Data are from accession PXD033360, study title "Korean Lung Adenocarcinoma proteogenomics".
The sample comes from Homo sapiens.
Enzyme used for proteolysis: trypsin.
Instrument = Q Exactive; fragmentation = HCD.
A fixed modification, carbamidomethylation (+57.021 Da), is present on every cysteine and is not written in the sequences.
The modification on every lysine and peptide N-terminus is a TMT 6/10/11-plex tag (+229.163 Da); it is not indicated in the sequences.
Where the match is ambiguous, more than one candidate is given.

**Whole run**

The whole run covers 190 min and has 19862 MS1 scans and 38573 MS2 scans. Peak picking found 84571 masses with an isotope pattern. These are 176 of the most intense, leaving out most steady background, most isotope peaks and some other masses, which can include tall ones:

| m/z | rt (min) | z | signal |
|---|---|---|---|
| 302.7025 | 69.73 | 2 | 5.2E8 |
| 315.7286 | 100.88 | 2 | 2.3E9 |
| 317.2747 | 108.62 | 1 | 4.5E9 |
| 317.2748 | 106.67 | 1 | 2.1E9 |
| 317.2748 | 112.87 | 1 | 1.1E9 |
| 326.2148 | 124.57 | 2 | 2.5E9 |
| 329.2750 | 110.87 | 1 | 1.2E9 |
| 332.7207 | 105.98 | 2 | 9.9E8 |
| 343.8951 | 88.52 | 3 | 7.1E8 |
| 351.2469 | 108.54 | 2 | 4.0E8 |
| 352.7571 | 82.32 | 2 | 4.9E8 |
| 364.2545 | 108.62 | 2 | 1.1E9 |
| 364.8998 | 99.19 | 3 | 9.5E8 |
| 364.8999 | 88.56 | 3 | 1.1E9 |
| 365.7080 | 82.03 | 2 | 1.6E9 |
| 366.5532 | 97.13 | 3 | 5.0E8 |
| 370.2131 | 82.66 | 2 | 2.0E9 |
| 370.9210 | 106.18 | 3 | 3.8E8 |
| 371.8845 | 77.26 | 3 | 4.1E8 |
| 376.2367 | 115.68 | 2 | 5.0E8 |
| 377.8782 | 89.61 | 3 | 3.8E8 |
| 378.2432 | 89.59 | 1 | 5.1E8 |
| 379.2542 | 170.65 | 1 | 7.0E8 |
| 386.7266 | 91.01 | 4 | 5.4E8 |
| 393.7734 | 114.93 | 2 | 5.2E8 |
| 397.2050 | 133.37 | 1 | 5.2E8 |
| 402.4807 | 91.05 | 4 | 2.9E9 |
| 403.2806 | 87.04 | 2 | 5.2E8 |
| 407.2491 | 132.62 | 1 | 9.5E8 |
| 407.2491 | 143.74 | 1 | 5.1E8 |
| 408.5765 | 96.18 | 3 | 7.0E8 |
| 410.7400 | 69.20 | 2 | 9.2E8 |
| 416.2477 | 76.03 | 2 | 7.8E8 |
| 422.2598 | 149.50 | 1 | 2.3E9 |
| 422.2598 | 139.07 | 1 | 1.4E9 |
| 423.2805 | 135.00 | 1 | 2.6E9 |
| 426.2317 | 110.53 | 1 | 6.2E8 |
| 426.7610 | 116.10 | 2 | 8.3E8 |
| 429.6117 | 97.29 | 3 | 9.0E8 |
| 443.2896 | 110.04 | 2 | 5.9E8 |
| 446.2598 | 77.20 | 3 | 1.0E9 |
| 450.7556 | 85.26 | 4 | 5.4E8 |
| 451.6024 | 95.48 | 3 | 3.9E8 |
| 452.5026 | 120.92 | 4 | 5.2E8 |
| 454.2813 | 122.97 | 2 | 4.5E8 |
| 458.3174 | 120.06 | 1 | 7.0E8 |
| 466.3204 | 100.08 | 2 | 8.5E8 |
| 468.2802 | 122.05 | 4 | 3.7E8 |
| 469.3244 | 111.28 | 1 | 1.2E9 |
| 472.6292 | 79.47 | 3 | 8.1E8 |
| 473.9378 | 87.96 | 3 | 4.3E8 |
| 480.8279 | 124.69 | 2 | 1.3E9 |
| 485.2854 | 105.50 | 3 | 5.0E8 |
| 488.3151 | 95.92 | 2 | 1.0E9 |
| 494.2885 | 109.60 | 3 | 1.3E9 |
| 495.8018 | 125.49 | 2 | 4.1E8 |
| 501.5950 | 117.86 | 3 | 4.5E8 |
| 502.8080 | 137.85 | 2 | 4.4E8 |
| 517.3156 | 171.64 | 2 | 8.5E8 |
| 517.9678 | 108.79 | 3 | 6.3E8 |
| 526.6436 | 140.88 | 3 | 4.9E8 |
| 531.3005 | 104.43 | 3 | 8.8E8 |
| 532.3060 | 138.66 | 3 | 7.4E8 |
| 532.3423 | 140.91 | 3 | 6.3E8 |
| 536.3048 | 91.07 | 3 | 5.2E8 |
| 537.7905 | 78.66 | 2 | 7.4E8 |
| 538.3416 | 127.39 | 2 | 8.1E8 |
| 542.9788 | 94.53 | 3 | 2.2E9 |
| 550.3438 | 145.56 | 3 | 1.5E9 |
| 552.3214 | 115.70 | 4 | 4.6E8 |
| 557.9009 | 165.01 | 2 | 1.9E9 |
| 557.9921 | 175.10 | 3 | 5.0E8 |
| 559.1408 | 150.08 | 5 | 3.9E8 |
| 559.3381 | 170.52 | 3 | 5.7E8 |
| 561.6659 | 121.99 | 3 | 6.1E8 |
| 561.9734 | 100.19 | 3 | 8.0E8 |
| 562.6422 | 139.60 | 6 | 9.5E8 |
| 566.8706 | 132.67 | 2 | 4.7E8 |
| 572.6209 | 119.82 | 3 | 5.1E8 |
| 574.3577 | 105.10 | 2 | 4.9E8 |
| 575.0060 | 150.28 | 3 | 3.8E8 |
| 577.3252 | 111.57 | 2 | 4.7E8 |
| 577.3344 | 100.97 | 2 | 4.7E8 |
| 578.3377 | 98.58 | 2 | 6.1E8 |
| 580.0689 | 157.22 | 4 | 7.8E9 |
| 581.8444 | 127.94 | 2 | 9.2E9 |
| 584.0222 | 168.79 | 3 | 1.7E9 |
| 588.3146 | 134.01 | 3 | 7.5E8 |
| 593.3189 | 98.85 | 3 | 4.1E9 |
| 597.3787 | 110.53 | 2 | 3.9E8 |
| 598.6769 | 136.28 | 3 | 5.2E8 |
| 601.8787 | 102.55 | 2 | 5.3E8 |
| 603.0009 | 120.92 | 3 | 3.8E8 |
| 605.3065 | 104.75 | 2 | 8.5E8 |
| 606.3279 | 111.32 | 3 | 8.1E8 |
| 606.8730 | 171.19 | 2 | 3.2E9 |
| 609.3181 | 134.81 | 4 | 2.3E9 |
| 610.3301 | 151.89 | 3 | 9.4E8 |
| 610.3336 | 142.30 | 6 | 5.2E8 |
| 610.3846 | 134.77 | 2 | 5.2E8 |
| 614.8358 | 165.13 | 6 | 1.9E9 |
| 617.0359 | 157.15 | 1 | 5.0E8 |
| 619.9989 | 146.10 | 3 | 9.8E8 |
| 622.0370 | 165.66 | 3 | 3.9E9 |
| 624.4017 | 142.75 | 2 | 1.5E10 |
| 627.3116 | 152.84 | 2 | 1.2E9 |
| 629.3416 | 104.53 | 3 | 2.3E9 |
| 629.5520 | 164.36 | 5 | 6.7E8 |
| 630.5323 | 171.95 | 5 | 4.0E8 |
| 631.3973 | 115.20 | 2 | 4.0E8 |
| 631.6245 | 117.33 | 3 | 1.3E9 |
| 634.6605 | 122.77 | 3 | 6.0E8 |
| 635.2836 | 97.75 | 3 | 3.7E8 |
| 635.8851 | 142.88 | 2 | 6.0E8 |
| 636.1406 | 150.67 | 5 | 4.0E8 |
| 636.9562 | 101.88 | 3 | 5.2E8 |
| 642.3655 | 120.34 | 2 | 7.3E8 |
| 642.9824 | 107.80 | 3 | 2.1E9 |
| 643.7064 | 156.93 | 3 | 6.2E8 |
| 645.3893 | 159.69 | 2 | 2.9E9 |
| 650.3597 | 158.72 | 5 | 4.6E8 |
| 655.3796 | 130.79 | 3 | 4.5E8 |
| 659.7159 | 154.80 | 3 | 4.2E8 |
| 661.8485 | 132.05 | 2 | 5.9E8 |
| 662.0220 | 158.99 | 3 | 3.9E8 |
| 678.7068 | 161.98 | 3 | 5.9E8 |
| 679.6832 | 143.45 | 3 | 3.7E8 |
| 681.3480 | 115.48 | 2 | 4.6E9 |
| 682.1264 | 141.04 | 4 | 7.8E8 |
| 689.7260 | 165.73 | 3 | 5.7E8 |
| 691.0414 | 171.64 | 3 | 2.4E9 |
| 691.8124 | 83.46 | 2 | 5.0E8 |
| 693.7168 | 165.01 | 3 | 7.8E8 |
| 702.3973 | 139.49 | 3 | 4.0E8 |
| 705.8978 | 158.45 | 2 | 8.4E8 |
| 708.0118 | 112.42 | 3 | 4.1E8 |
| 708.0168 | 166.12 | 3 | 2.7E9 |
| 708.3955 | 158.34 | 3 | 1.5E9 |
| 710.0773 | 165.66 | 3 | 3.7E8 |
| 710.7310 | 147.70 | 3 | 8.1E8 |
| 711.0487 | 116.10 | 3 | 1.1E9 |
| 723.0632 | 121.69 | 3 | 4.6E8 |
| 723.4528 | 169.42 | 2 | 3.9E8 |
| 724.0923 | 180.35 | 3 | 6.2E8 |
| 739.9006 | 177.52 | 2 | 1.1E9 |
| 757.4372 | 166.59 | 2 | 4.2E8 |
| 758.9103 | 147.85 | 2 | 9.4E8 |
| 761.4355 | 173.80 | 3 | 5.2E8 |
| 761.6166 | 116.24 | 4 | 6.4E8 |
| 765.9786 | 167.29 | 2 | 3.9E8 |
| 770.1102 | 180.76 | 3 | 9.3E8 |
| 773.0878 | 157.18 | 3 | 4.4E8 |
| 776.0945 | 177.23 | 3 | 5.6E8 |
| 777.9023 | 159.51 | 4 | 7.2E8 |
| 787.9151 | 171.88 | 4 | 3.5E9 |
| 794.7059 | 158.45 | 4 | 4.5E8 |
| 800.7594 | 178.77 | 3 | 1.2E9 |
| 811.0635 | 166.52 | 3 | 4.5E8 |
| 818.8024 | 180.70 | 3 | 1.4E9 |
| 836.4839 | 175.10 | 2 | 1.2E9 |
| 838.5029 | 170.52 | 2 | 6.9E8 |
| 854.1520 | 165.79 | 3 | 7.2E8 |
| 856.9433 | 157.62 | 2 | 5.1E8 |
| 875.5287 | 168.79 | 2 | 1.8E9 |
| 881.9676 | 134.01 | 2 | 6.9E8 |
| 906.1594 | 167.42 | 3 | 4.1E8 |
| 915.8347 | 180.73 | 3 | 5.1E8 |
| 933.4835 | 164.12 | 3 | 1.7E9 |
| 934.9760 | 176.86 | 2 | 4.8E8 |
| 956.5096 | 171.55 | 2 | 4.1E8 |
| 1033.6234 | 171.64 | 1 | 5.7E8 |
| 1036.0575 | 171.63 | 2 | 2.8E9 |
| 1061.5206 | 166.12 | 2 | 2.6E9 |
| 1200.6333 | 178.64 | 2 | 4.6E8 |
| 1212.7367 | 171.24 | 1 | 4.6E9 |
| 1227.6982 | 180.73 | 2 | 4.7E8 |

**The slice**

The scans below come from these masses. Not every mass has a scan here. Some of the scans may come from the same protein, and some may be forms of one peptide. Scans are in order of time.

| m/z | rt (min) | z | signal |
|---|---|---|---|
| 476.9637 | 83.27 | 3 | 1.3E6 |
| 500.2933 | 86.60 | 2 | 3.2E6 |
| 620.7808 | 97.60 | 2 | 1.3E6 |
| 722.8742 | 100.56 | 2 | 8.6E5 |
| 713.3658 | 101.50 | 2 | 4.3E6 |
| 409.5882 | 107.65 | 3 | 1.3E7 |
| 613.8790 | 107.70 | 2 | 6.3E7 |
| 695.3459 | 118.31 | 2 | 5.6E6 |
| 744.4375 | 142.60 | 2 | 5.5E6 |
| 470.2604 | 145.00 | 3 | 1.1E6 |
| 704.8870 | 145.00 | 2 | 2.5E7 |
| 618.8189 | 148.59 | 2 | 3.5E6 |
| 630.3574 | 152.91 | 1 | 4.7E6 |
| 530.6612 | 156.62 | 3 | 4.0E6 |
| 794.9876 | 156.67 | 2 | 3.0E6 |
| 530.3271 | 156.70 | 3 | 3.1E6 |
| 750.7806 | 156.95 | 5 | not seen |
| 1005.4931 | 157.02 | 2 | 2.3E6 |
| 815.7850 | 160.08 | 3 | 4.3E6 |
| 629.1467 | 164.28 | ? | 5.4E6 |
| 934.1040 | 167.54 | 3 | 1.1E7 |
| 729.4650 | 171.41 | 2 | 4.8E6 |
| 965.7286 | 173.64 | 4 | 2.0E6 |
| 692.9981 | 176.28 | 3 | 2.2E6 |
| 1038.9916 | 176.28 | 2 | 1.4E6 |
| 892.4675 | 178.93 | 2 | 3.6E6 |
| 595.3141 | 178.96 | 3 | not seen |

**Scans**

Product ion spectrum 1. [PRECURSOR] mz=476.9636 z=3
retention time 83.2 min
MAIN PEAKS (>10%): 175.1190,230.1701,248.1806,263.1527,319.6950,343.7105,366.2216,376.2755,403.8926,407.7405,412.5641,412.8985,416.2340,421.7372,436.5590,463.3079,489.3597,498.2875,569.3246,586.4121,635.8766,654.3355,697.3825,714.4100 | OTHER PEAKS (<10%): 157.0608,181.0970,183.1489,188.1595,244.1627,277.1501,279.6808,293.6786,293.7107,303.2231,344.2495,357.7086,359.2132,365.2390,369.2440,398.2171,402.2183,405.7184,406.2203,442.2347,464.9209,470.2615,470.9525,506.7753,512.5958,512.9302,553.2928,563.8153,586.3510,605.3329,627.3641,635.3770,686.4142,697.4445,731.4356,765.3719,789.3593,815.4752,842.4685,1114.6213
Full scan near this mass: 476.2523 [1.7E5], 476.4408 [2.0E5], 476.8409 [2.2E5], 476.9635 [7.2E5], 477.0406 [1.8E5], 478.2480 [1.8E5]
Ranking:
  REAQQPLK selected as M+1: 98%
From: Small G protein signaling modulator 3 (SGSM3, Q96HU1)
Identified fragments: 230.1701 -> whole tag | 293.6786 -> b3^2+ | 293.7107 -> y3^2+ | 357.7086 -> b4^2+ | 376.2755 -> y1 | 421.7372 -> b5^2+ | 470.2615 -> b6^2+ | 470.9525 -> precursor-17^3+ | 489.3597 -> y2 | 498.2875 -> b2-17 | 569.3246 -> b3-17 | 586.3510 -> b3 | 586.4121 -> y3 | 686.4142 -> a4 | 697.3825 -> b4-17 | 697.4445 -> y4-17 | 714.4100 -> b4 | 842.4685 -> b5

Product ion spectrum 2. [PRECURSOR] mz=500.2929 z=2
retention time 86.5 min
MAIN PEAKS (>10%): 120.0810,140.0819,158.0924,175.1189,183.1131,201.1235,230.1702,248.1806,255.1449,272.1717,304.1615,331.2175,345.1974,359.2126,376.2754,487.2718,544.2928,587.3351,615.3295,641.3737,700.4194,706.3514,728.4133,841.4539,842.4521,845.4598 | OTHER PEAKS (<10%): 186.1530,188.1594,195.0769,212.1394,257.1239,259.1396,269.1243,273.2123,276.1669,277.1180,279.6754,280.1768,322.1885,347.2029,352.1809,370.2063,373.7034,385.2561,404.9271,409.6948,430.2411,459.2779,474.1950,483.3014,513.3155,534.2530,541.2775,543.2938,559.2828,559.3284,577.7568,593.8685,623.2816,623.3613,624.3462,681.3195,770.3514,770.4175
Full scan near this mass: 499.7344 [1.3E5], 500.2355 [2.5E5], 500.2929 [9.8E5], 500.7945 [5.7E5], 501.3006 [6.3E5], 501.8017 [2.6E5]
Ranking:
  EQGAIPR: 99%
From: Catenin beta-1 (CTNNB1, P35222)
Identified fragments: 158.0924 -> y1-17 | 175.1189 -> y1 | 230.1702 -> whole tag | 255.1449 -> y2-17 | 257.1239 -> internal QGA | 272.1717 -> y2 | 331.2175 -> a1 | 359.2126 -> b1 | 370.2063 -> internal QGAI | 385.2561 -> y3 | 459.2779 -> a2 | 487.2718 -> b2 | 513.3155 -> y5 | 544.2928 -> b3 | 587.3351 -> a4 | 615.3295 -> b4 | 624.3462 -> y6-17 | 641.3737 -> y6 | 700.4194 -> a5 | 728.4133 -> b5

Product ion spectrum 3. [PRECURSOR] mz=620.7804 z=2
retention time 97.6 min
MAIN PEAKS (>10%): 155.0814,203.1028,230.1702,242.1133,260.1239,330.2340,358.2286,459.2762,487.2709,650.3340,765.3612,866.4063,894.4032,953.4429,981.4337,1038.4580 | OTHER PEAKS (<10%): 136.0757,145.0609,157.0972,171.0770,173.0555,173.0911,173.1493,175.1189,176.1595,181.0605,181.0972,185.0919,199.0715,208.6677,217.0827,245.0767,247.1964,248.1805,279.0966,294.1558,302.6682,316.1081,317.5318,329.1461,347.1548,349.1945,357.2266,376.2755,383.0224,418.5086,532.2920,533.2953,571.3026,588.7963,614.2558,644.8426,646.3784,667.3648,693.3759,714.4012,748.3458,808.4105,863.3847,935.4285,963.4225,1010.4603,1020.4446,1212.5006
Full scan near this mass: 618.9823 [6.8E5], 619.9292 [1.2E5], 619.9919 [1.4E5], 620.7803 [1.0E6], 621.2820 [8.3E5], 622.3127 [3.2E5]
Ranking:
  QEYDESGPS: 99%
From: Actin, cytoplasmic 1 (ACTB, P60709) (or a close relative)
Identified fragments: 136.0757 -> imm. Y | 145.0609 -> internal SG | 155.0814 -> internal GP | 185.0919 -> y2-18 | 199.0715 -> internal ES-18 | 203.1028 -> y2 | 217.0827 -> internal ES | 230.1702 -> whole tag | 242.1133 -> y3-18 | 245.0767 -> internal DE | 260.1239 -> y3 | 279.0966 -> internal YD | 329.1461 -> y4-18 | 330.2340 -> a1 | 347.1548 -> y4 | 358.2286 -> b1 | 459.2762 -> a2 | 487.2709 -> b2 | 650.3340 -> b3 | 765.3612 -> b4 | 866.4063 -> a5 | 894.4032 -> b5 | 953.4429 -> a6 | 963.4225 -> b6-18 | 981.4337 -> b6 | 1010.4603 -> a7 | 1020.4446 -> b7-18 | 1038.4580 -> b7

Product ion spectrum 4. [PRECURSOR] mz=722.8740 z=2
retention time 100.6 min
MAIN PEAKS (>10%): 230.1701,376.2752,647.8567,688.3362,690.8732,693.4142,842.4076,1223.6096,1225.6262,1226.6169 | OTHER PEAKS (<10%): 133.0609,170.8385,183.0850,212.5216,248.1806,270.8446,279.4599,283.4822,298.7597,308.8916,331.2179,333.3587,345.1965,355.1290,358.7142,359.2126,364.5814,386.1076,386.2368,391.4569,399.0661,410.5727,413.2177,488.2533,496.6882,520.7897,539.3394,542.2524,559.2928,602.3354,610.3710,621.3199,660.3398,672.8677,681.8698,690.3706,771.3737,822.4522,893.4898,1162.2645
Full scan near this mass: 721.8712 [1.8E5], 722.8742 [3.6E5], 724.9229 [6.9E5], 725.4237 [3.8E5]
Ranking:
  EEAEM(+15.99)AYK: 99%
From: Polymeric immunoglobulin receptor (PIGR, P01833)
Identified fragments: 230.1701 -> whole tag | 331.2179 -> a1 | 359.2126 -> b1 | 376.2752 -> y1 | 488.2533 -> b2 | 539.3394 -> y2 | 559.2928 -> b3 | 610.3710 -> y3 | 660.3398 -> a4 | 688.3362 -> b4 | 690.8732 -> precursor-64^2+ | 693.4142 -> y4-64 | 771.3737 -> b5-64 | 822.4522 -> y5-64 | 842.4076 -> b6-64 | 893.4898 -> y6-64

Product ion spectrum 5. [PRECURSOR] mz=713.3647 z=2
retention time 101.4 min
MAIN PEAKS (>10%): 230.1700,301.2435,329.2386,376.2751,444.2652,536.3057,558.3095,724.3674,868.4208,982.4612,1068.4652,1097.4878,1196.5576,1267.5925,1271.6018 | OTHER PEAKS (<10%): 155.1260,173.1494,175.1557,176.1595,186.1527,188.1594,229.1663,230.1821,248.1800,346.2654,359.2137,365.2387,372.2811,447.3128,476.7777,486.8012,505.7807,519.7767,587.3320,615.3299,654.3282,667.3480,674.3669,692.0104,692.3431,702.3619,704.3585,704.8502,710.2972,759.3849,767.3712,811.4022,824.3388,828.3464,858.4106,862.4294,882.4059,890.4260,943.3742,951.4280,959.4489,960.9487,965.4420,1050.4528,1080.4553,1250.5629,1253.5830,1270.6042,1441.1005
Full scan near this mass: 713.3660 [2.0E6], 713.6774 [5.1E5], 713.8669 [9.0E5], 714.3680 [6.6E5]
Ranking:
  VDNGSGMCK: 99%
From: Actin, cytoplasmic 1 (ACTB, P60709) (or a close relative)
Identified fragments: 230.1700 -> whole tag | 301.2435 -> a1 | 329.2386 -> b1 | 376.2751 -> y1 | 444.2652 -> b2 | 536.3057 -> y2 | 558.3095 -> b3 | 587.3320 -> a4 | 615.3299 -> b4 | 667.3480 -> y3 | 674.3669 -> a5 | 702.3619 -> b5 | 704.3585 -> precursor-18^2+ | 704.8502 -> precursor-17^2+ | 724.3674 -> y4 | 759.3849 -> b6 | 811.4022 -> y5 | 862.4294 -> a7 | 868.4208 -> y6 | 890.4260 -> b7 | 965.4420 -> y7-17 | 982.4612 -> y7 | 1050.4528 -> b8 | 1080.4553 -> y8-17 | 1097.4878 -> y8

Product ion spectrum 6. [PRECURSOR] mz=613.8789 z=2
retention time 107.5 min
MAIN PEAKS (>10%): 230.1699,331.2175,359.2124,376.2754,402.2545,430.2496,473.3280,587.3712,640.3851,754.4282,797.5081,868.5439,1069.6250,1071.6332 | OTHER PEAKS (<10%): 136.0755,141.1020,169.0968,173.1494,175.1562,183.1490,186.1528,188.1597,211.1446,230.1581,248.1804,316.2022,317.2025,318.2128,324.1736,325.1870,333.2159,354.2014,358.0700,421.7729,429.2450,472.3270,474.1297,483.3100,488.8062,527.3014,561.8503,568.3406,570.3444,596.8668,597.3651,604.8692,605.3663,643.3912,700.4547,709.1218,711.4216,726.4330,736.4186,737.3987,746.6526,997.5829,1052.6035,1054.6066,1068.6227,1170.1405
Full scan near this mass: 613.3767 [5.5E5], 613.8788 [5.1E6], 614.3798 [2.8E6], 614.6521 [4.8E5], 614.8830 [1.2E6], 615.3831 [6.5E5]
Ranking:
  EAPLNPK: 99%
From: Actin, cytoplasmic 1 (ACTB, P60709) (or a close relative)
Identified fragments: 141.1020 -> internal AP-28 | 169.0968 -> internal AP | 183.1490 -> internal PL-28 | 211.1446 -> internal PL | 230.1699 -> whole tag | 325.1870 -> internal PLN | 331.2175 -> a1 | 359.2124 -> b1 | 376.2754 -> y1 | 402.2545 -> a2 | 430.2496 -> b2 | 473.3280 -> y2 | 527.3014 -> b3 | 570.3444 -> y3-17 | 587.3712 -> y3 | 604.8692 -> precursor-18^2+ | 605.3663 -> precursor-17^2+ | 640.3851 -> b4 | 700.4547 -> y4 | 726.4330 -> a5 | 736.4186 -> b5-18 | 737.3987 -> b5-17 | 754.4282 -> b5 | 797.5081 -> y5 | 868.5439 -> y6

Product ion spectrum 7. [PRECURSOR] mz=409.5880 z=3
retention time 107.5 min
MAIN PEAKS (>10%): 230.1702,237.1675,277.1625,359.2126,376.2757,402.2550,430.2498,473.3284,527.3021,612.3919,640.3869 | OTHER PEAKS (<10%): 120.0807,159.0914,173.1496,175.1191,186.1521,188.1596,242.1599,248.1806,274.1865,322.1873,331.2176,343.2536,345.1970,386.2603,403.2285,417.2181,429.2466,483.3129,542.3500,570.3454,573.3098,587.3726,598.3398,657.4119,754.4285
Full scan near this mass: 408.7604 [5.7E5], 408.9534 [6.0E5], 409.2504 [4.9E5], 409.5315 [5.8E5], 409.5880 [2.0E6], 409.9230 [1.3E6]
Same neutral mass as scan 6, in a different charge state and at about the same time. Recurring here: that scan's b1, b2, b3, b4, b5, y1, y2 and y3.
Ranking:
  EAPLNPK: 99%
From: Actin, cytoplasmic 1 (ACTB, P60709) (or a close relative)
Identified fragments: 230.1702 -> whole tag | 237.1675 -> y2^2+ | 331.2176 -> a1 | 359.2126 -> b1 | 376.2757 -> y1 | 402.2550 -> a2 | 430.2498 -> b2 | 473.3284 -> y2 | 527.3021 -> b3 | 570.3454 -> y3-17 | 587.3726 -> y3 | 612.3919 -> a4 | 640.3869 -> b4 | 754.4285 -> b5

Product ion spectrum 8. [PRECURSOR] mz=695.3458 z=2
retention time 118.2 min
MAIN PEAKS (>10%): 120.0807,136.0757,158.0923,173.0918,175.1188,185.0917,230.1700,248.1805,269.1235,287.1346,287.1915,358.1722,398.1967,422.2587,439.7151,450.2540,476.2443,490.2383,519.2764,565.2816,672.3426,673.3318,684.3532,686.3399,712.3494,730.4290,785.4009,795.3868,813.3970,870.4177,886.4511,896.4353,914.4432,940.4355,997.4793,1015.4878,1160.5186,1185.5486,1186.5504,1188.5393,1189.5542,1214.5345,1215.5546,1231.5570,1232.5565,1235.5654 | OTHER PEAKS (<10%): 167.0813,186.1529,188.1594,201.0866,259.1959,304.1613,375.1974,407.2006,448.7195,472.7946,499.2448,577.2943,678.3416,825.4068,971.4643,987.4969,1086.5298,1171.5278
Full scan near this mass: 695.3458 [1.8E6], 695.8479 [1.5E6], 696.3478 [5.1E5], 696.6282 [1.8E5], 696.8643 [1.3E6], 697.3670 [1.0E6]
Ranking:
  GYS(+27.99)FTTTAER: 90%
From: Actin, cytoplasmic 1 (ACTB, P60709) (or a close relative)
Identified fragments: 120.0807 -> imm. F | 136.0757 -> imm. Y | 158.0923 -> y1-17 | 173.0918 -> internal TA | 175.1188 -> y1 | 201.0866 -> internal AE | 230.1700 -> whole tag | 259.1959 -> a1 | 287.1346 -> y2-17 | 287.1915 -> b1 | 304.1613 -> y2 | 358.1722 -> y3-17 | 375.1974 -> y3 | 422.2587 -> a2 | 450.2540 -> b2 | 476.2443 -> y4 | 565.2816 -> b3 | 577.2943 -> y5 | 678.3416 -> y6 | 684.3532 -> a4 | 686.3399 -> precursor-18^2+ | 712.3494 -> b4 | 785.4009 -> a5 | 795.3868 -> b5-18 | 813.3970 -> b5 | 825.4068 -> y7 | 886.4511 -> a6 | 896.4353 -> b6-18 | 914.4432 -> b6 | 940.4355 -> y8 | 987.4969 -> a7 | 997.4793 -> b7-18 | 1015.4878 -> b7 | 1086.5298 -> b8

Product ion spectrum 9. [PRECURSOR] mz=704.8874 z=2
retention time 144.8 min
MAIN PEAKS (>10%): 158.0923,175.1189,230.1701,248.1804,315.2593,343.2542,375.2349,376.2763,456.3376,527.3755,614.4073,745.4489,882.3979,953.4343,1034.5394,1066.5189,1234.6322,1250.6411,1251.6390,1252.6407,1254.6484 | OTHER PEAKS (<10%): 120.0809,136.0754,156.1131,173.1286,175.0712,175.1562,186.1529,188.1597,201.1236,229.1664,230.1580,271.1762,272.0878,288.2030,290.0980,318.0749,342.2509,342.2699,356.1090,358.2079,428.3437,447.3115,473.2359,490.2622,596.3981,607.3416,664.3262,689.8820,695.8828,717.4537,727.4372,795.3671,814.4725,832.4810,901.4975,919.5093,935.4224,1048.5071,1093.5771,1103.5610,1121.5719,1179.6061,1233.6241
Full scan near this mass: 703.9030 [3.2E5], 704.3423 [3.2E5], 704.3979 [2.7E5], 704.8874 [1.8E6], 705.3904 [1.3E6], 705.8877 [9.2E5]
Ranking:
  LIASMSSDSLR: 99%
From: Coagulation factor XIII A chain (F13A1, P00488)
Identified fragments: 158.0923 -> y1-17 | 173.1286 -> internal SL-28 | 175.0712 -> internal SS | 175.1189 -> y1 | 201.1236 -> internal SL | 230.1701 -> whole tag | 271.1762 -> y2-17 | 272.0878 -> internal SSD-18 | 288.2030 -> y2 | 290.0980 -> internal SSD | 315.2593 -> a1 | 343.2542 -> b1 | 358.2079 -> y3-17 | 375.2349 -> y3 | 428.3437 -> a2 | 456.3376 -> b2 | 473.2359 -> y4-17 | 490.2622 -> y4 | 527.3755 -> b3 | 596.3981 -> b4-18 | 614.4073 -> b4 | 664.3262 -> y6 | 695.8828 -> precursor-18^2+ | 717.4537 -> a5 | 727.4372 -> b5-18 | 745.4489 -> b5 | 795.3671 -> y7 | 814.4725 -> b6-18 | 832.4810 -> b6 | 882.3979 -> y8 | 901.4975 -> b7-18 | 919.5093 -> b7 | 935.4224 -> y9-18 | 953.4343 -> y9 | 1034.5394 -> b8 | 1048.5071 -> y10-18 | 1066.5189 -> y10 | 1093.5771 -> a9 | 1103.5610 -> b9-18 | 1121.5719 -> b9

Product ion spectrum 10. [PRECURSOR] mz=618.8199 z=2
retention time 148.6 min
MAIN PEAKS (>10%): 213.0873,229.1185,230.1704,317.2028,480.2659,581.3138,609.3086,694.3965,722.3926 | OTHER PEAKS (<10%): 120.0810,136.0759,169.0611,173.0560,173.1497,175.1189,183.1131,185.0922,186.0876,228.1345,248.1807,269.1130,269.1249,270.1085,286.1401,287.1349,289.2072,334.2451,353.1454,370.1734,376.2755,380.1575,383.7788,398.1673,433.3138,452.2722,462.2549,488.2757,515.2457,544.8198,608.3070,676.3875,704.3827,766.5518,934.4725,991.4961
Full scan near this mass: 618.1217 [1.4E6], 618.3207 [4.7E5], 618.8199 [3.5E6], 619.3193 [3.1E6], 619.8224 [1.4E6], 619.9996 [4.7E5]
Ranking:
  SYELPDGQV: 99%
From: Actin, cytoplasmic 1 (ACTB, P60709) (or a close relative)
Identified fragments: 136.0759 -> imm. Y | 173.0560 -> internal DG | 185.0922 -> internal PD-28 | 186.0876 -> internal GQ | 213.0873 -> internal PD | 228.1345 -> y2-18 | 229.1185 -> y2-17 | 230.1704 -> whole tag | 270.1085 -> internal PDG | 286.1401 -> y3-17 | 289.2072 -> a1 | 317.2028 -> b1 | 398.1673 -> internal PDGQ | 452.2722 -> a2 | 462.2549 -> b2-18 | 480.2659 -> b2 | 515.2457 -> y5 | 581.3138 -> a3 | 609.3086 -> b3 | 694.3965 -> a4 | 704.3827 -> b4-18 | 722.3926 -> b4 | 934.4725 -> b6 | 991.4961 -> b7

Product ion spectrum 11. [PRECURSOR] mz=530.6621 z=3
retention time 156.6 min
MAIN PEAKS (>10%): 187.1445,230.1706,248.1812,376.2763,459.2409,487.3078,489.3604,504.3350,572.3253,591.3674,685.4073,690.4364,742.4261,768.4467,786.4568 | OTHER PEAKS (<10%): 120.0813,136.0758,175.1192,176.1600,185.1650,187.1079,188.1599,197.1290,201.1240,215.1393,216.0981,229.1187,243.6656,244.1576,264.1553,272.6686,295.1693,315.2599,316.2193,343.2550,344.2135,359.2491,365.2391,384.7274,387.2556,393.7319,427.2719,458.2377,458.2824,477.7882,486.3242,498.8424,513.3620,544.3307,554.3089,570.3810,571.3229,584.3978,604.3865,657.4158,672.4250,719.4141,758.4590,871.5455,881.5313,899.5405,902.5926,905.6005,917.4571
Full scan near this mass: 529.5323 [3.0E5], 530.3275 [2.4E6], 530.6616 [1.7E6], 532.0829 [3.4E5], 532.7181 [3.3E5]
Ranking:
  NDIITIVSQK selected as M+1: 99%
From: Small G protein signaling modulator 3 (SGSM3, Q96HU1)
Identified fragments: 187.1079 -> internal VS | 187.1445 -> internal IT-28 | 197.1290 -> internal IT-18 | 201.1240 -> internal DI-28 | 215.1393 -> internal IT | 216.0981 -> internal SQ | 229.1187 -> internal DI | 230.1706 -> whole tag | 244.1576 -> y2-17^2+ | 316.2193 -> a1 | 344.2135 -> b1 | 359.2491 -> y1-17 | 376.2763 -> y1 | 459.2409 -> b2 | 486.3242 -> y2-18 | 487.3078 -> y2-17 | 504.3350 -> y2 | 544.3307 -> a3 | 554.3089 -> b3-18 | 572.3253 -> b3 | 591.3674 -> y3 | 657.4158 -> a4 | 672.4250 -> y4-18 | 685.4073 -> b4 | 690.4364 -> y4 | 758.4590 -> a5 | 768.4467 -> b5-18 | 786.4568 -> b5 | 871.5455 -> a6 | 881.5313 -> b6-18 | 899.5405 -> b6

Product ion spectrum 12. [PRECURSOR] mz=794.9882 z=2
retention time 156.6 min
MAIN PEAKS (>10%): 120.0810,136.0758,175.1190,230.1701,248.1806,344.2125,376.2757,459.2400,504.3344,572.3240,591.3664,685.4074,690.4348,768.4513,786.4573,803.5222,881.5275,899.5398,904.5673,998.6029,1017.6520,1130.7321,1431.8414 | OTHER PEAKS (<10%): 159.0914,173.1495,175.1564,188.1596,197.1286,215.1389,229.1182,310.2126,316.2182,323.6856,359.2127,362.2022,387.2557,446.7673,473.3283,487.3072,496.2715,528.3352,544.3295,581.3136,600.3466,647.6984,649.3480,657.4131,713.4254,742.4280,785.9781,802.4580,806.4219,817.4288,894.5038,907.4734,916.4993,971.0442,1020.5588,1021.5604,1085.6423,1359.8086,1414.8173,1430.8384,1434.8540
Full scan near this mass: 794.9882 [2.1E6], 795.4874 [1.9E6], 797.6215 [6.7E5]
Ranking:
  NDIITIVSQK: 99%
From: Small G protein signaling modulator 3 (SGSM3, Q96HU1)
Identified fragments: 197.1286 -> internal IT-18 | 215.1389 -> internal IT | 229.1182 -> internal DI | 230.1701 -> whole tag | 316.2182 -> a1 | 344.2125 -> b1 | 376.2757 -> y1 | 459.2400 -> b2 | 487.3072 -> y2-17 | 504.3344 -> y2 | 544.3295 -> a3 | 572.3240 -> b3 | 591.3664 -> y3 | 657.4131 -> a4 | 685.4074 -> b4 | 690.4348 -> y4 | 768.4513 -> b5-18 | 785.9781 -> precursor-18^2+ | 786.4573 -> b5 | 803.5222 -> y5 | 881.5275 -> b6-18 | 899.5398 -> b6 | 904.5673 -> y6 | 998.6029 -> b7 | 1017.6520 -> y7 | 1085.6423 -> b8 | 1130.7321 -> y8

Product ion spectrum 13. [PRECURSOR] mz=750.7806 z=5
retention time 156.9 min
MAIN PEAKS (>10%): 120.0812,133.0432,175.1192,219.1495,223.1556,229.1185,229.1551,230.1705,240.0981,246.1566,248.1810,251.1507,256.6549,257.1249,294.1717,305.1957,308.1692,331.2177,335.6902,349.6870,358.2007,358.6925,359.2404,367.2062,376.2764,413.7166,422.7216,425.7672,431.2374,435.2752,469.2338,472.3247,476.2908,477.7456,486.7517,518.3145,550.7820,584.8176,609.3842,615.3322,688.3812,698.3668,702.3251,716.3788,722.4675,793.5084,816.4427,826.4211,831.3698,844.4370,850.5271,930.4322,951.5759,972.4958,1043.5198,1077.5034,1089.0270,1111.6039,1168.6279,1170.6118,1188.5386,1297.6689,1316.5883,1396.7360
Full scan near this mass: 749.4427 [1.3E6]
Ranking:
  TSM(+15.99)GGTQQQFVEGVRMEEIVEGCTGALHILAR: 85%
  TSMGGTQQQFVEGVRM(+15.99)EEIVEGCTGALHILAR: 15%
Same sequence; the site is what is uncertain.
From: Catenin beta-1 (CTNNB1, P35222)
Identified fragments under the best match: 120.0812 -> imm. F | 133.0432 -> imm. C(cam) | 175.1192 -> y1 | 230.1705 -> whole tag | 246.1566 -> y2 | 305.1957 -> y5^2+ | 331.2177 -> b1 | 359.2404 -> y3 | 425.7672 -> y8^2+ | 435.2752 -> internal ALHI | 472.3247 -> y4 | 476.2908 -> y9^2+ | 584.8176 -> y11^2+ | 609.3842 -> y5 | 615.3322 -> b5-64 | 716.3788 -> b6-64 | 722.4675 -> y6 | 793.5084 -> y7 | 844.4370 -> b7-64 | 850.5271 -> y8 | 951.5759 -> y9 | 972.4958 -> b8-64 | 1043.5198 -> y28^3+ | 1111.6039 -> y10 | 1168.6279 -> y11 | 1297.6689 -> y12 | 1396.7360 -> y13

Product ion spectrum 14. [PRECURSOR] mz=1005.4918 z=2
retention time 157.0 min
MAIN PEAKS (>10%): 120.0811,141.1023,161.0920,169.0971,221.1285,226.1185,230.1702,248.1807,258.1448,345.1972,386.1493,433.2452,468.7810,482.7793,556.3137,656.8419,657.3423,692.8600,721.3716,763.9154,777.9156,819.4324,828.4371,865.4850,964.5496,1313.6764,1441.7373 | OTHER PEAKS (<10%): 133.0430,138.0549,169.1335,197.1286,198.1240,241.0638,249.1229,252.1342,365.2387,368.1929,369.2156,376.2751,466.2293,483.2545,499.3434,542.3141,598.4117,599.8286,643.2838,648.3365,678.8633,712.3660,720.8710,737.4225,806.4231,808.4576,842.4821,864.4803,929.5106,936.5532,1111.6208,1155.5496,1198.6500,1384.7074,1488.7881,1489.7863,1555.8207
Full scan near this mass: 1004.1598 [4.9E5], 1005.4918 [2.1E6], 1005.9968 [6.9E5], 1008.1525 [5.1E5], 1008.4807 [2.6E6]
Ranking: unknown

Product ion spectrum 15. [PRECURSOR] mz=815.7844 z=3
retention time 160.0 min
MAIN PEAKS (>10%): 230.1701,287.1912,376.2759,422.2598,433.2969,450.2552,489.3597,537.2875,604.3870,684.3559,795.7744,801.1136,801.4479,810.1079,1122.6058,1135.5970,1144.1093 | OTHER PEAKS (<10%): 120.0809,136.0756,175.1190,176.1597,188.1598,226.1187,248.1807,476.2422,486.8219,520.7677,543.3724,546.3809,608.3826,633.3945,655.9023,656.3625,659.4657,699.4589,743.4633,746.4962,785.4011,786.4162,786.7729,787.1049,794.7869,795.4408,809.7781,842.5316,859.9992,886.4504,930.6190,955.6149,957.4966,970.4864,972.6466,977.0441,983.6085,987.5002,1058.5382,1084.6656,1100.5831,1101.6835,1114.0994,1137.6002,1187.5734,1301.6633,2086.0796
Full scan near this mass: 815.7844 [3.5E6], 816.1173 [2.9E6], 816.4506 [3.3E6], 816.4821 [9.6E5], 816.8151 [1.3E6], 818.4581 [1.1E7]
Ranking:
  GYSFTTTAEREIVRDIK selected as M+1: 90%
From: Actin, cytoplasmic 1 (ACTB, P60709) (or a close relative)
Identified fragments: 120.0809 -> imm. F | 136.0756 -> imm. Y | 230.1701 -> whole tag | 287.1912 -> b1 | 376.2759 -> y1 | 422.2598 -> a2 | 450.2552 -> b2 | 486.8219 -> y6^2+ | 489.3597 -> y2 | 537.2875 -> b3 | 604.3870 -> y3 | 656.3625 -> a4 | 684.3559 -> b4 | 743.4633 -> y4-17 | 785.4011 -> b5 | 809.7781 -> precursor-17^3+ | 810.1079 -> precursor-17^3+ M+1 | 842.5316 -> y5-17 | 886.4504 -> b6 | 955.6149 -> y6-17 | 972.6466 -> y6 | 987.5002 -> b7 | 1058.5382 -> b8 | 1084.6656 -> y7-17 | 1101.6835 -> y7 | 1187.5734 -> b9

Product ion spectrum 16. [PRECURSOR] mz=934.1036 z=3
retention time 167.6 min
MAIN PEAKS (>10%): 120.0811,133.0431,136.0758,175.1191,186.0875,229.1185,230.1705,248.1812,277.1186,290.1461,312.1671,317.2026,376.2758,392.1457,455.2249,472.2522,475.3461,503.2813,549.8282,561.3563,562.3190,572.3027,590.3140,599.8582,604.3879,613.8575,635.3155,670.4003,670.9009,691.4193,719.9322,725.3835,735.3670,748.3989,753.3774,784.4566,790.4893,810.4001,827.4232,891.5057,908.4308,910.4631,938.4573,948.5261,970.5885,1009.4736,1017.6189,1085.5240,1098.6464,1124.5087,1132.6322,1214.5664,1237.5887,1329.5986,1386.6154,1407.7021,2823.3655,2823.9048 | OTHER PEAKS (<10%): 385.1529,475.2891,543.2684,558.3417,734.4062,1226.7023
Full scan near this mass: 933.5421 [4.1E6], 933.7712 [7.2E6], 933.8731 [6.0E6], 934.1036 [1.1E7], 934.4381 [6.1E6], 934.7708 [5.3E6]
Ranking:
  SWSYGQFEDGILDTCLYVM(+15.99)DR: 90%
From: Coagulation factor XIII A chain (F13A1, P00488)
Identified fragments: 120.0811 -> imm. F | 133.0431 -> imm. C(cam) | 136.0758 -> imm. Y | 175.1191 -> y1 | 230.1705 -> whole tag | 290.1461 -> y2 | 317.2026 -> b1 | 392.1457 -> internal FED | 472.2522 -> y4-64 | 475.2891 -> a2 | 503.2813 -> b2 | 562.3190 -> a3 | 572.3027 -> b3-18 | 590.3140 -> b3 | 635.3155 -> y5-64 | 725.3835 -> a4 | 735.3670 -> b4-18 | 748.3989 -> y6-64 | 753.3774 -> b4 | 810.4001 -> b5 | 908.4308 -> y7-64 | 910.4631 -> a6 | 938.4573 -> b6 | 1009.4736 -> y8-64 | 1085.5240 -> b7 | 1124.5087 -> y9-64 | 1214.5664 -> b8 | 1237.5887 -> y10-64 | 1329.5986 -> b9 | 1386.6154 -> b10 | 1407.7021 -> y12-64

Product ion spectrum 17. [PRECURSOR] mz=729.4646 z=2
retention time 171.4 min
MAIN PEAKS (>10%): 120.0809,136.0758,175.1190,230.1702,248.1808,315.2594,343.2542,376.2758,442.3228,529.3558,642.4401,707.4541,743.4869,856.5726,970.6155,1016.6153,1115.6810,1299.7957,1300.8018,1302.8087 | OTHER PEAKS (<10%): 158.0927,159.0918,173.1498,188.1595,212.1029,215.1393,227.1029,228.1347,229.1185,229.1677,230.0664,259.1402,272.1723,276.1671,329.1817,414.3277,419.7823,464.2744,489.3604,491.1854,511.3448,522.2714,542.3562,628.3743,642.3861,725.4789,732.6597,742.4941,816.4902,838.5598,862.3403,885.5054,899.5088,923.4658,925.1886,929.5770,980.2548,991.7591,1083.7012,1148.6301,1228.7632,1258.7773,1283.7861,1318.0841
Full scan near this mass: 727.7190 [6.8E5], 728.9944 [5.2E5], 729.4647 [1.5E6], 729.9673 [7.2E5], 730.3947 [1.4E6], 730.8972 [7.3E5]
Ranking:
  LVSLTLNLVTR: 99%
From: Polymeric immunoglobulin receptor (PIGR, P01833)
Identified fragments: 158.0927 -> y1-17 | 175.1190 -> y1 | 215.1393 -> internal LT | 228.1347 -> internal LN | 230.1702 -> whole tag | 259.1402 -> y2-17 | 276.1671 -> y2 | 315.2594 -> a1 | 329.1817 -> internal TLN | 343.2542 -> b1 | 414.3277 -> a2 | 442.3228 -> b2 | 511.3448 -> b3-18 | 529.3558 -> b3 | 642.4401 -> b4 | 725.4789 -> b5-18 | 743.4869 -> b5 | 816.4902 -> y7 | 838.5598 -> b6-18 | 856.5726 -> b6 | 929.5770 -> y8 | 970.6155 -> b7 | 1016.6153 -> y9 | 1083.7012 -> b8 | 1115.6810 -> y10

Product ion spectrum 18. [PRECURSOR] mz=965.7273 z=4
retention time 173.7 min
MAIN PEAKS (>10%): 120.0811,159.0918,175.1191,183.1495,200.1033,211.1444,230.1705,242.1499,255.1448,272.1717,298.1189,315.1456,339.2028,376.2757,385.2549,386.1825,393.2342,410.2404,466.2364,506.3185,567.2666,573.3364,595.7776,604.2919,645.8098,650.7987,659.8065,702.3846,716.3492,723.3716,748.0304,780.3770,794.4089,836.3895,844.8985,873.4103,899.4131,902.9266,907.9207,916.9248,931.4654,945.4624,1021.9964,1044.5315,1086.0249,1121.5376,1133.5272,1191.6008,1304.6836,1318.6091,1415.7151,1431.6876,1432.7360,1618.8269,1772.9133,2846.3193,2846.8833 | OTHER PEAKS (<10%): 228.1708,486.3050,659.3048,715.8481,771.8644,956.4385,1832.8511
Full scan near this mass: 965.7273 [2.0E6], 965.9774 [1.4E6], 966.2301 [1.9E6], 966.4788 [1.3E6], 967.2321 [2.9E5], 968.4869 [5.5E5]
Ranking:
  YLCGAHSDGQLQEGSPIQAWQLFVNEESTIPR: 99%
From: Polymeric immunoglobulin receptor (PIGR, P01833)
Identified fragments: 120.0811 -> imm. F | 159.0918 -> imm. W | 175.1191 -> y1 | 183.1495 -> internal PI-28 | 200.1033 -> internal QA | 211.1444 -> internal PI | 230.1705 -> whole tag | 242.1499 -> internal QL | 255.1448 -> y2-17 | 272.1717 -> y2 | 315.1456 -> internal WQ | 339.2028 -> internal PIQ | 385.2549 -> y3 | 386.1825 -> internal QAW | 393.2342 -> b1 | 410.2404 -> internal PIQA | 466.2364 -> b6^2+ | 486.3050 -> y4 | 506.3185 -> b2 | 567.2666 -> b8^2+ | 573.3364 -> y5 | 595.7776 -> b9^2+ | 650.7987 -> b10-18^2+ | 659.8065 -> b10^2+ | 702.3846 -> y6 | 716.3492 -> b11^2+ | 723.3716 -> b4 | 771.8644 -> b12-17^2+ | 780.3770 -> b12^2+ | 794.4089 -> b5 | 836.3895 -> b13-17^2+ | 844.8985 -> b13^2+ | 873.4103 -> b14^2+ | 907.9207 -> b15-18^2+ | 916.9248 -> b15^2+ | 931.4654 -> b6 | 945.4624 -> y8 | 956.4385 -> b16-18^2+ | 1021.9964 -> b17^2+ | 1044.5315 -> y9 | 1086.0249 -> b18^2+ | 1121.5376 -> b19^2+ | 1133.5272 -> b8 | 1191.6008 -> y10 | 1304.6836 -> y11 | 1318.6091 -> b10 | 1415.7151 -> y12-17 | 1431.6876 -> b11 | 1432.7360 -> y12 | 1618.8269 -> y13 | 1832.8511 -> b15

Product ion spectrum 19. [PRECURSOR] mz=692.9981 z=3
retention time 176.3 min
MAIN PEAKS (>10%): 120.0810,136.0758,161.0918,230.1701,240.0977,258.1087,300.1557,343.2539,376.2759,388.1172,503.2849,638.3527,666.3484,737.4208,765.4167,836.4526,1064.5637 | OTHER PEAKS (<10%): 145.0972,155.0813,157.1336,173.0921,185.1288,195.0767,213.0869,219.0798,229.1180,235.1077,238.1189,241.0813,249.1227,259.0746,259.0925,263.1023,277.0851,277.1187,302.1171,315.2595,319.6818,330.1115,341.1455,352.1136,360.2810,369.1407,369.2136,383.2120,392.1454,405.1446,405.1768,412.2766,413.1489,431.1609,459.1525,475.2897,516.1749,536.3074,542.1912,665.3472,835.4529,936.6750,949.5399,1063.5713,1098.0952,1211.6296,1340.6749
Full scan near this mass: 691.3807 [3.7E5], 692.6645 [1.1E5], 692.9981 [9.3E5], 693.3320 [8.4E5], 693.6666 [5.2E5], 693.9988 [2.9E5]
Ranking:
  LCYVALDFEQEM(+15.99)ATAA: 99%
From: Actin, cytoplasmic 1 (ACTB, P60709) (or a close relative)
Identified fragments: 120.0810 -> imm. F | 136.0758 -> imm. Y | 145.0972 -> internal AT-28 | 155.0813 -> internal AT-18 | 157.1336 -> internal AL-28 | 161.0918 -> y2 | 173.0921 -> internal AT | 185.1288 -> internal AL | 219.0798 -> internal M(+15.99)A | 229.1180 -> internal LD | 230.1701 -> whole tag | 235.1077 -> internal DF-28 | 240.0977 -> internal EQ-18 | 249.1227 -> internal FE-28 | 258.1087 -> internal EQ | 259.0746 -> internal EM(+15.99)-18 | 263.1023 -> internal DF | 277.0851 -> internal EM(+15.99) | 277.1187 -> internal FE | 300.1557 -> internal ALD | 315.2595 -> a1 | 343.2539 -> b1 | 392.1454 -> internal DFE | 405.1446 -> internal QEM(+15.99) | 405.1768 -> internal FEQ | 475.2897 -> a2 | 503.2849 -> b2 | 638.3527 -> a3 | 666.3484 -> b3 | 737.4208 -> a4 | 765.4167 -> b4 | 836.4526 -> b5 | 949.5399 -> b6 | 1064.5637 -> b7 | 1211.6296 -> b8 | 1340.6749 -> b9

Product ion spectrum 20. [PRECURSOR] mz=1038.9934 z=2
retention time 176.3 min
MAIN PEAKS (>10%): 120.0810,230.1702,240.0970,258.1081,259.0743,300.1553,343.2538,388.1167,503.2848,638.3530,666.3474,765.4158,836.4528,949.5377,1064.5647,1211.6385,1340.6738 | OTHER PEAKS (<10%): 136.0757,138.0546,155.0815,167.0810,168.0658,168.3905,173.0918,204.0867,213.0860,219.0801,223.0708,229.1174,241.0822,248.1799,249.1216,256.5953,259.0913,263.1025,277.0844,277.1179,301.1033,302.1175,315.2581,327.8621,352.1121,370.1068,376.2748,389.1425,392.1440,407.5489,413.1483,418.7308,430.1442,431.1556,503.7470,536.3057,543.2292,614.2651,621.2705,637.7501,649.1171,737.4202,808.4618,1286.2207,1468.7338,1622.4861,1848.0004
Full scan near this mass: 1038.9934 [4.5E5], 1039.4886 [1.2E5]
Same neutral mass as scan 19, in a different charge state and at about the same time. The peaks in common include scan 19's b2, b3, b4, b5, b6, b7, b8 and b9.
Ranking:
  LCYVALDFEQEM(+15.99)ATAA: 99%
From: Actin, cytoplasmic 1 (ACTB, P60709) (or a close relative)
Identified fragments: 120.0810 -> imm. F | 136.0757 -> imm. Y | 155.0815 -> internal AT-18 | 173.0918 -> internal AT | 219.0801 -> internal M(+15.99)A | 229.1174 -> internal LD | 230.1702 -> whole tag | 240.0970 -> internal EQ-18 | 249.1216 -> internal FE-28 | 258.1081 -> internal EQ | 259.0743 -> internal EM(+15.99)-18 | 263.1025 -> internal DF | 277.0844 -> internal EM(+15.99) | 277.1179 -> internal FE | 300.1553 -> internal ALD | 315.2581 -> a1 | 343.2538 -> b1 | 392.1440 -> internal DFE | 503.2848 -> b2 | 638.3530 -> a3 | 666.3474 -> b3 | 737.4202 -> a4 | 765.4158 -> b4 | 808.4618 -> a5 | 836.4528 -> b5 | 949.5377 -> b6 | 1064.5647 -> b7 | 1211.6385 -> b8 | 1340.6738 -> b9 | 1468.7338 -> b10

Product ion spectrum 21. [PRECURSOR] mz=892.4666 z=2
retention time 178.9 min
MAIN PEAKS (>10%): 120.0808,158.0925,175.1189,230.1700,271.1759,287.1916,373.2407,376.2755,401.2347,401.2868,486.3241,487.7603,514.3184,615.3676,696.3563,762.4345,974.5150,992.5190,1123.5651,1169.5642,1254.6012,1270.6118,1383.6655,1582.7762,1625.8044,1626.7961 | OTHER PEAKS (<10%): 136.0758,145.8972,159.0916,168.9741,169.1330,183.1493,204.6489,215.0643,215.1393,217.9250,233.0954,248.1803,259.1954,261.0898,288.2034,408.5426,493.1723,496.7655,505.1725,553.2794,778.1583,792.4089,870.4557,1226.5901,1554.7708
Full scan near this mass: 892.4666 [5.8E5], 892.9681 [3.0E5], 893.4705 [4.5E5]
Ranking:
  GNITFETMMEILR: 99%
From: Secernin-3 (SCRN3, Q0VDG4)
Identified fragments: 120.0808 -> imm. F | 158.0925 -> y1-17 | 175.1189 -> y1 | 215.1393 -> internal IT | 230.1700 -> whole tag | 233.0954 -> internal TM | 259.1954 -> a1 | 261.0898 -> internal ME | 271.1759 -> y2-17 | 287.1916 -> b1 | 288.2034 -> y2 | 373.2407 -> a2 | 401.2347 -> b2 | 401.2868 -> y3 | 486.3241 -> a3 | 514.3184 -> b3 | 615.3676 -> b4 | 762.4345 -> b5 | 792.4089 -> y6 | 974.5150 -> b7-18 | 992.5190 -> b7 | 1123.5651 -> b8 | 1169.5642 -> y9 | 1254.6012 -> b9 | 1270.6118 -> y10

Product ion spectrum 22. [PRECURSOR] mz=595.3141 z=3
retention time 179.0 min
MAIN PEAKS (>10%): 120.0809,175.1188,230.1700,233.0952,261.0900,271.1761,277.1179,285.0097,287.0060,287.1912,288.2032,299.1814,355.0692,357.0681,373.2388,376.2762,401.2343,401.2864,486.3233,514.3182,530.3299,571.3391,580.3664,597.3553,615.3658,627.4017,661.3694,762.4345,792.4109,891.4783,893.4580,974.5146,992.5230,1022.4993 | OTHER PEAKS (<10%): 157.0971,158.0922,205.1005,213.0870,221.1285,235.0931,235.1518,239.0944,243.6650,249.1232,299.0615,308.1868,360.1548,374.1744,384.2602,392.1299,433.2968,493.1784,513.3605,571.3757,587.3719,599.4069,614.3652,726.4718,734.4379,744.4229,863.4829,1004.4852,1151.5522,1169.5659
Same neutral mass as scan 21, in a different charge state and at about the same time. Recurring here: scan 21's b4, b5, b7, y1, y2, y3, y6 and y9.
Ranking:
  GNITFETMMEILR: 99%
From: Secernin-3 (SCRN3, Q0VDG4)
Identified fragments: 120.0809 -> imm. F | 158.0922 -> y1-17 | 175.1188 -> y1 | 205.1005 -> internal TM-28 | 221.1285 -> internal TF-28 | 230.1700 -> whole tag | 233.0952 -> internal TM | 249.1232 -> internal TF | 261.0900 -> internal ME | 271.1761 -> y2-17 | 277.1179 -> internal FE | 287.1912 -> b1 | 288.2032 -> y2 | 373.2388 -> a2 | 374.1744 -> internal MEI | 384.2602 -> y3-17 | 392.1299 -> internal MME | 401.2343 -> b2 | 401.2864 -> y3 | 486.3233 -> a3 | 493.1784 -> internal ETMM | 514.3182 -> b3 | 530.3299 -> y4 | 587.3719 -> a4 | 597.3553 -> b4-18 | 615.3658 -> b4 | 661.3694 -> y5 | 734.4379 -> a5 | 744.4229 -> b5-18 | 762.4345 -> b5 | 792.4109 -> y6 | 863.4829 -> a6 | 891.4783 -> b6 | 893.4580 -> y7 | 974.5146 -> b7-18 | 992.5230 -> b7 | 1004.4852 -> y8-18 | 1022.4993 -> y8 | 1151.5522 -> y9-18 | 1169.5659 -> y9

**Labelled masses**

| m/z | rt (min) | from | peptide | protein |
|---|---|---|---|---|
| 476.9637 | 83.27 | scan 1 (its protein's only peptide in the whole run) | REAQQPLK selected as M+1 | SGSM3 (rests on one peptide) |
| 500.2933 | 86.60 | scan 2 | EQGAIPR | CTNNB1 |
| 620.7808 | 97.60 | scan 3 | QEYDESGPS | ACTB (or a close relative) |
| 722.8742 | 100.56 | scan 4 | EEAEM(+15.99)AYK | PIGR |
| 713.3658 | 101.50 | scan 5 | VDNGSGMCK | ACTB (or a close relative) |
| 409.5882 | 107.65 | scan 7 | EAPLNPK | ACTB (or a close relative) |
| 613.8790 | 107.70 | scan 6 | EAPLNPK | ACTB (or a close relative) |
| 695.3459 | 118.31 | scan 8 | GYS(+27.99)FTTTAER | ACTB (or a close relative) |
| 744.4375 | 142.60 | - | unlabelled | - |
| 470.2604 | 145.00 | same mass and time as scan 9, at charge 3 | LIASMSSDSLR | F13A1 |
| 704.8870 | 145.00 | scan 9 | LIASMSSDSLR | F13A1 |
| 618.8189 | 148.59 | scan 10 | SYELPDGQV | ACTB (or a close relative) |
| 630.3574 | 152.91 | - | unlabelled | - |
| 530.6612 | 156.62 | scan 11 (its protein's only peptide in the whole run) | NDIITIVSQK selected as M+1 | SGSM3 (rests on one peptide) |
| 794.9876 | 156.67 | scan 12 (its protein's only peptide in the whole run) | NDIITIVSQK | SGSM3 (rests on one peptide) |
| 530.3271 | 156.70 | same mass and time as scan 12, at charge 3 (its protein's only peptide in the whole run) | NDIITIVSQK | SGSM3 (rests on one peptide) |
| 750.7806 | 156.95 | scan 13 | TSM(+15.99)GGTQQQFVEGVRMEEIVEGCTGALHILAR (site uncertain) | CTNNB1 |
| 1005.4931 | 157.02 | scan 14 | unlabelled | - |
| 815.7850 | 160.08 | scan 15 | GYSFTTTAEREIVRDIK selected as M+1 | ACTB (or a close relative) |
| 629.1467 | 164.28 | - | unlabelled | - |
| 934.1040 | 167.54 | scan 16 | SWSYGQFEDGILDTCLYVM(+15.99)DR | F13A1 |
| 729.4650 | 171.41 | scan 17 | LVSLTLNLVTR | PIGR |
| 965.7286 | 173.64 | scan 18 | YLCGAHSDGQLQEGSPIQAWQLFVNEESTIPR | PIGR |
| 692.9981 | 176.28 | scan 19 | LCYVALDFEQEM(+15.99)ATAA | ACTB (or a close relative) |
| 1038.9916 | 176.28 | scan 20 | LCYVALDFEQEM(+15.99)ATAA | ACTB (or a close relative) |
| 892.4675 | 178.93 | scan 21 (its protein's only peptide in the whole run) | GNITFETMMEILR | SCRN3 (rests on one peptide) |
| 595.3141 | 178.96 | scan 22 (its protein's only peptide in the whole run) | GNITFETMMEILR | SCRN3 (rests on one peptide) |

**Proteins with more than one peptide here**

- Scans 1, 11 and 12: 2 peptides of Small G protein signaling modulator 3 (SGSM3, Q96HU1). These scans cover residues 504-513 and 723-730 of its 749 residues.
- Scans 2 and 13: 2 peptides of Catenin beta-1 (CTNNB1, P35222). These scans cover residues 529-535 and 551-582 of its 781 residues.
- Scans 3, 5, 6, 7, 8, 10, 15, 19 and 20: 7 peptides of Actin, cytoplasmic 1 (ACTB, P60709). These scans cover residues 10-18, 107-113, 197-213, 216-231, 239-247 and 360-368 of its 375 residues. Each could also come from a close relative.
- Scans 4, 17 and 18: 3 peptides of Polymeric immunoglobulin receptor (PIGR, P01833). These scans cover residues 323-354, 526-536 and 737-744 of its 764 residues.
- Scans 9 and 16: 2 peptides of Coagulation factor XIII A chain (F13A1, P00488). These scans cover residues 225-245 and 706-716 of its 732 residues.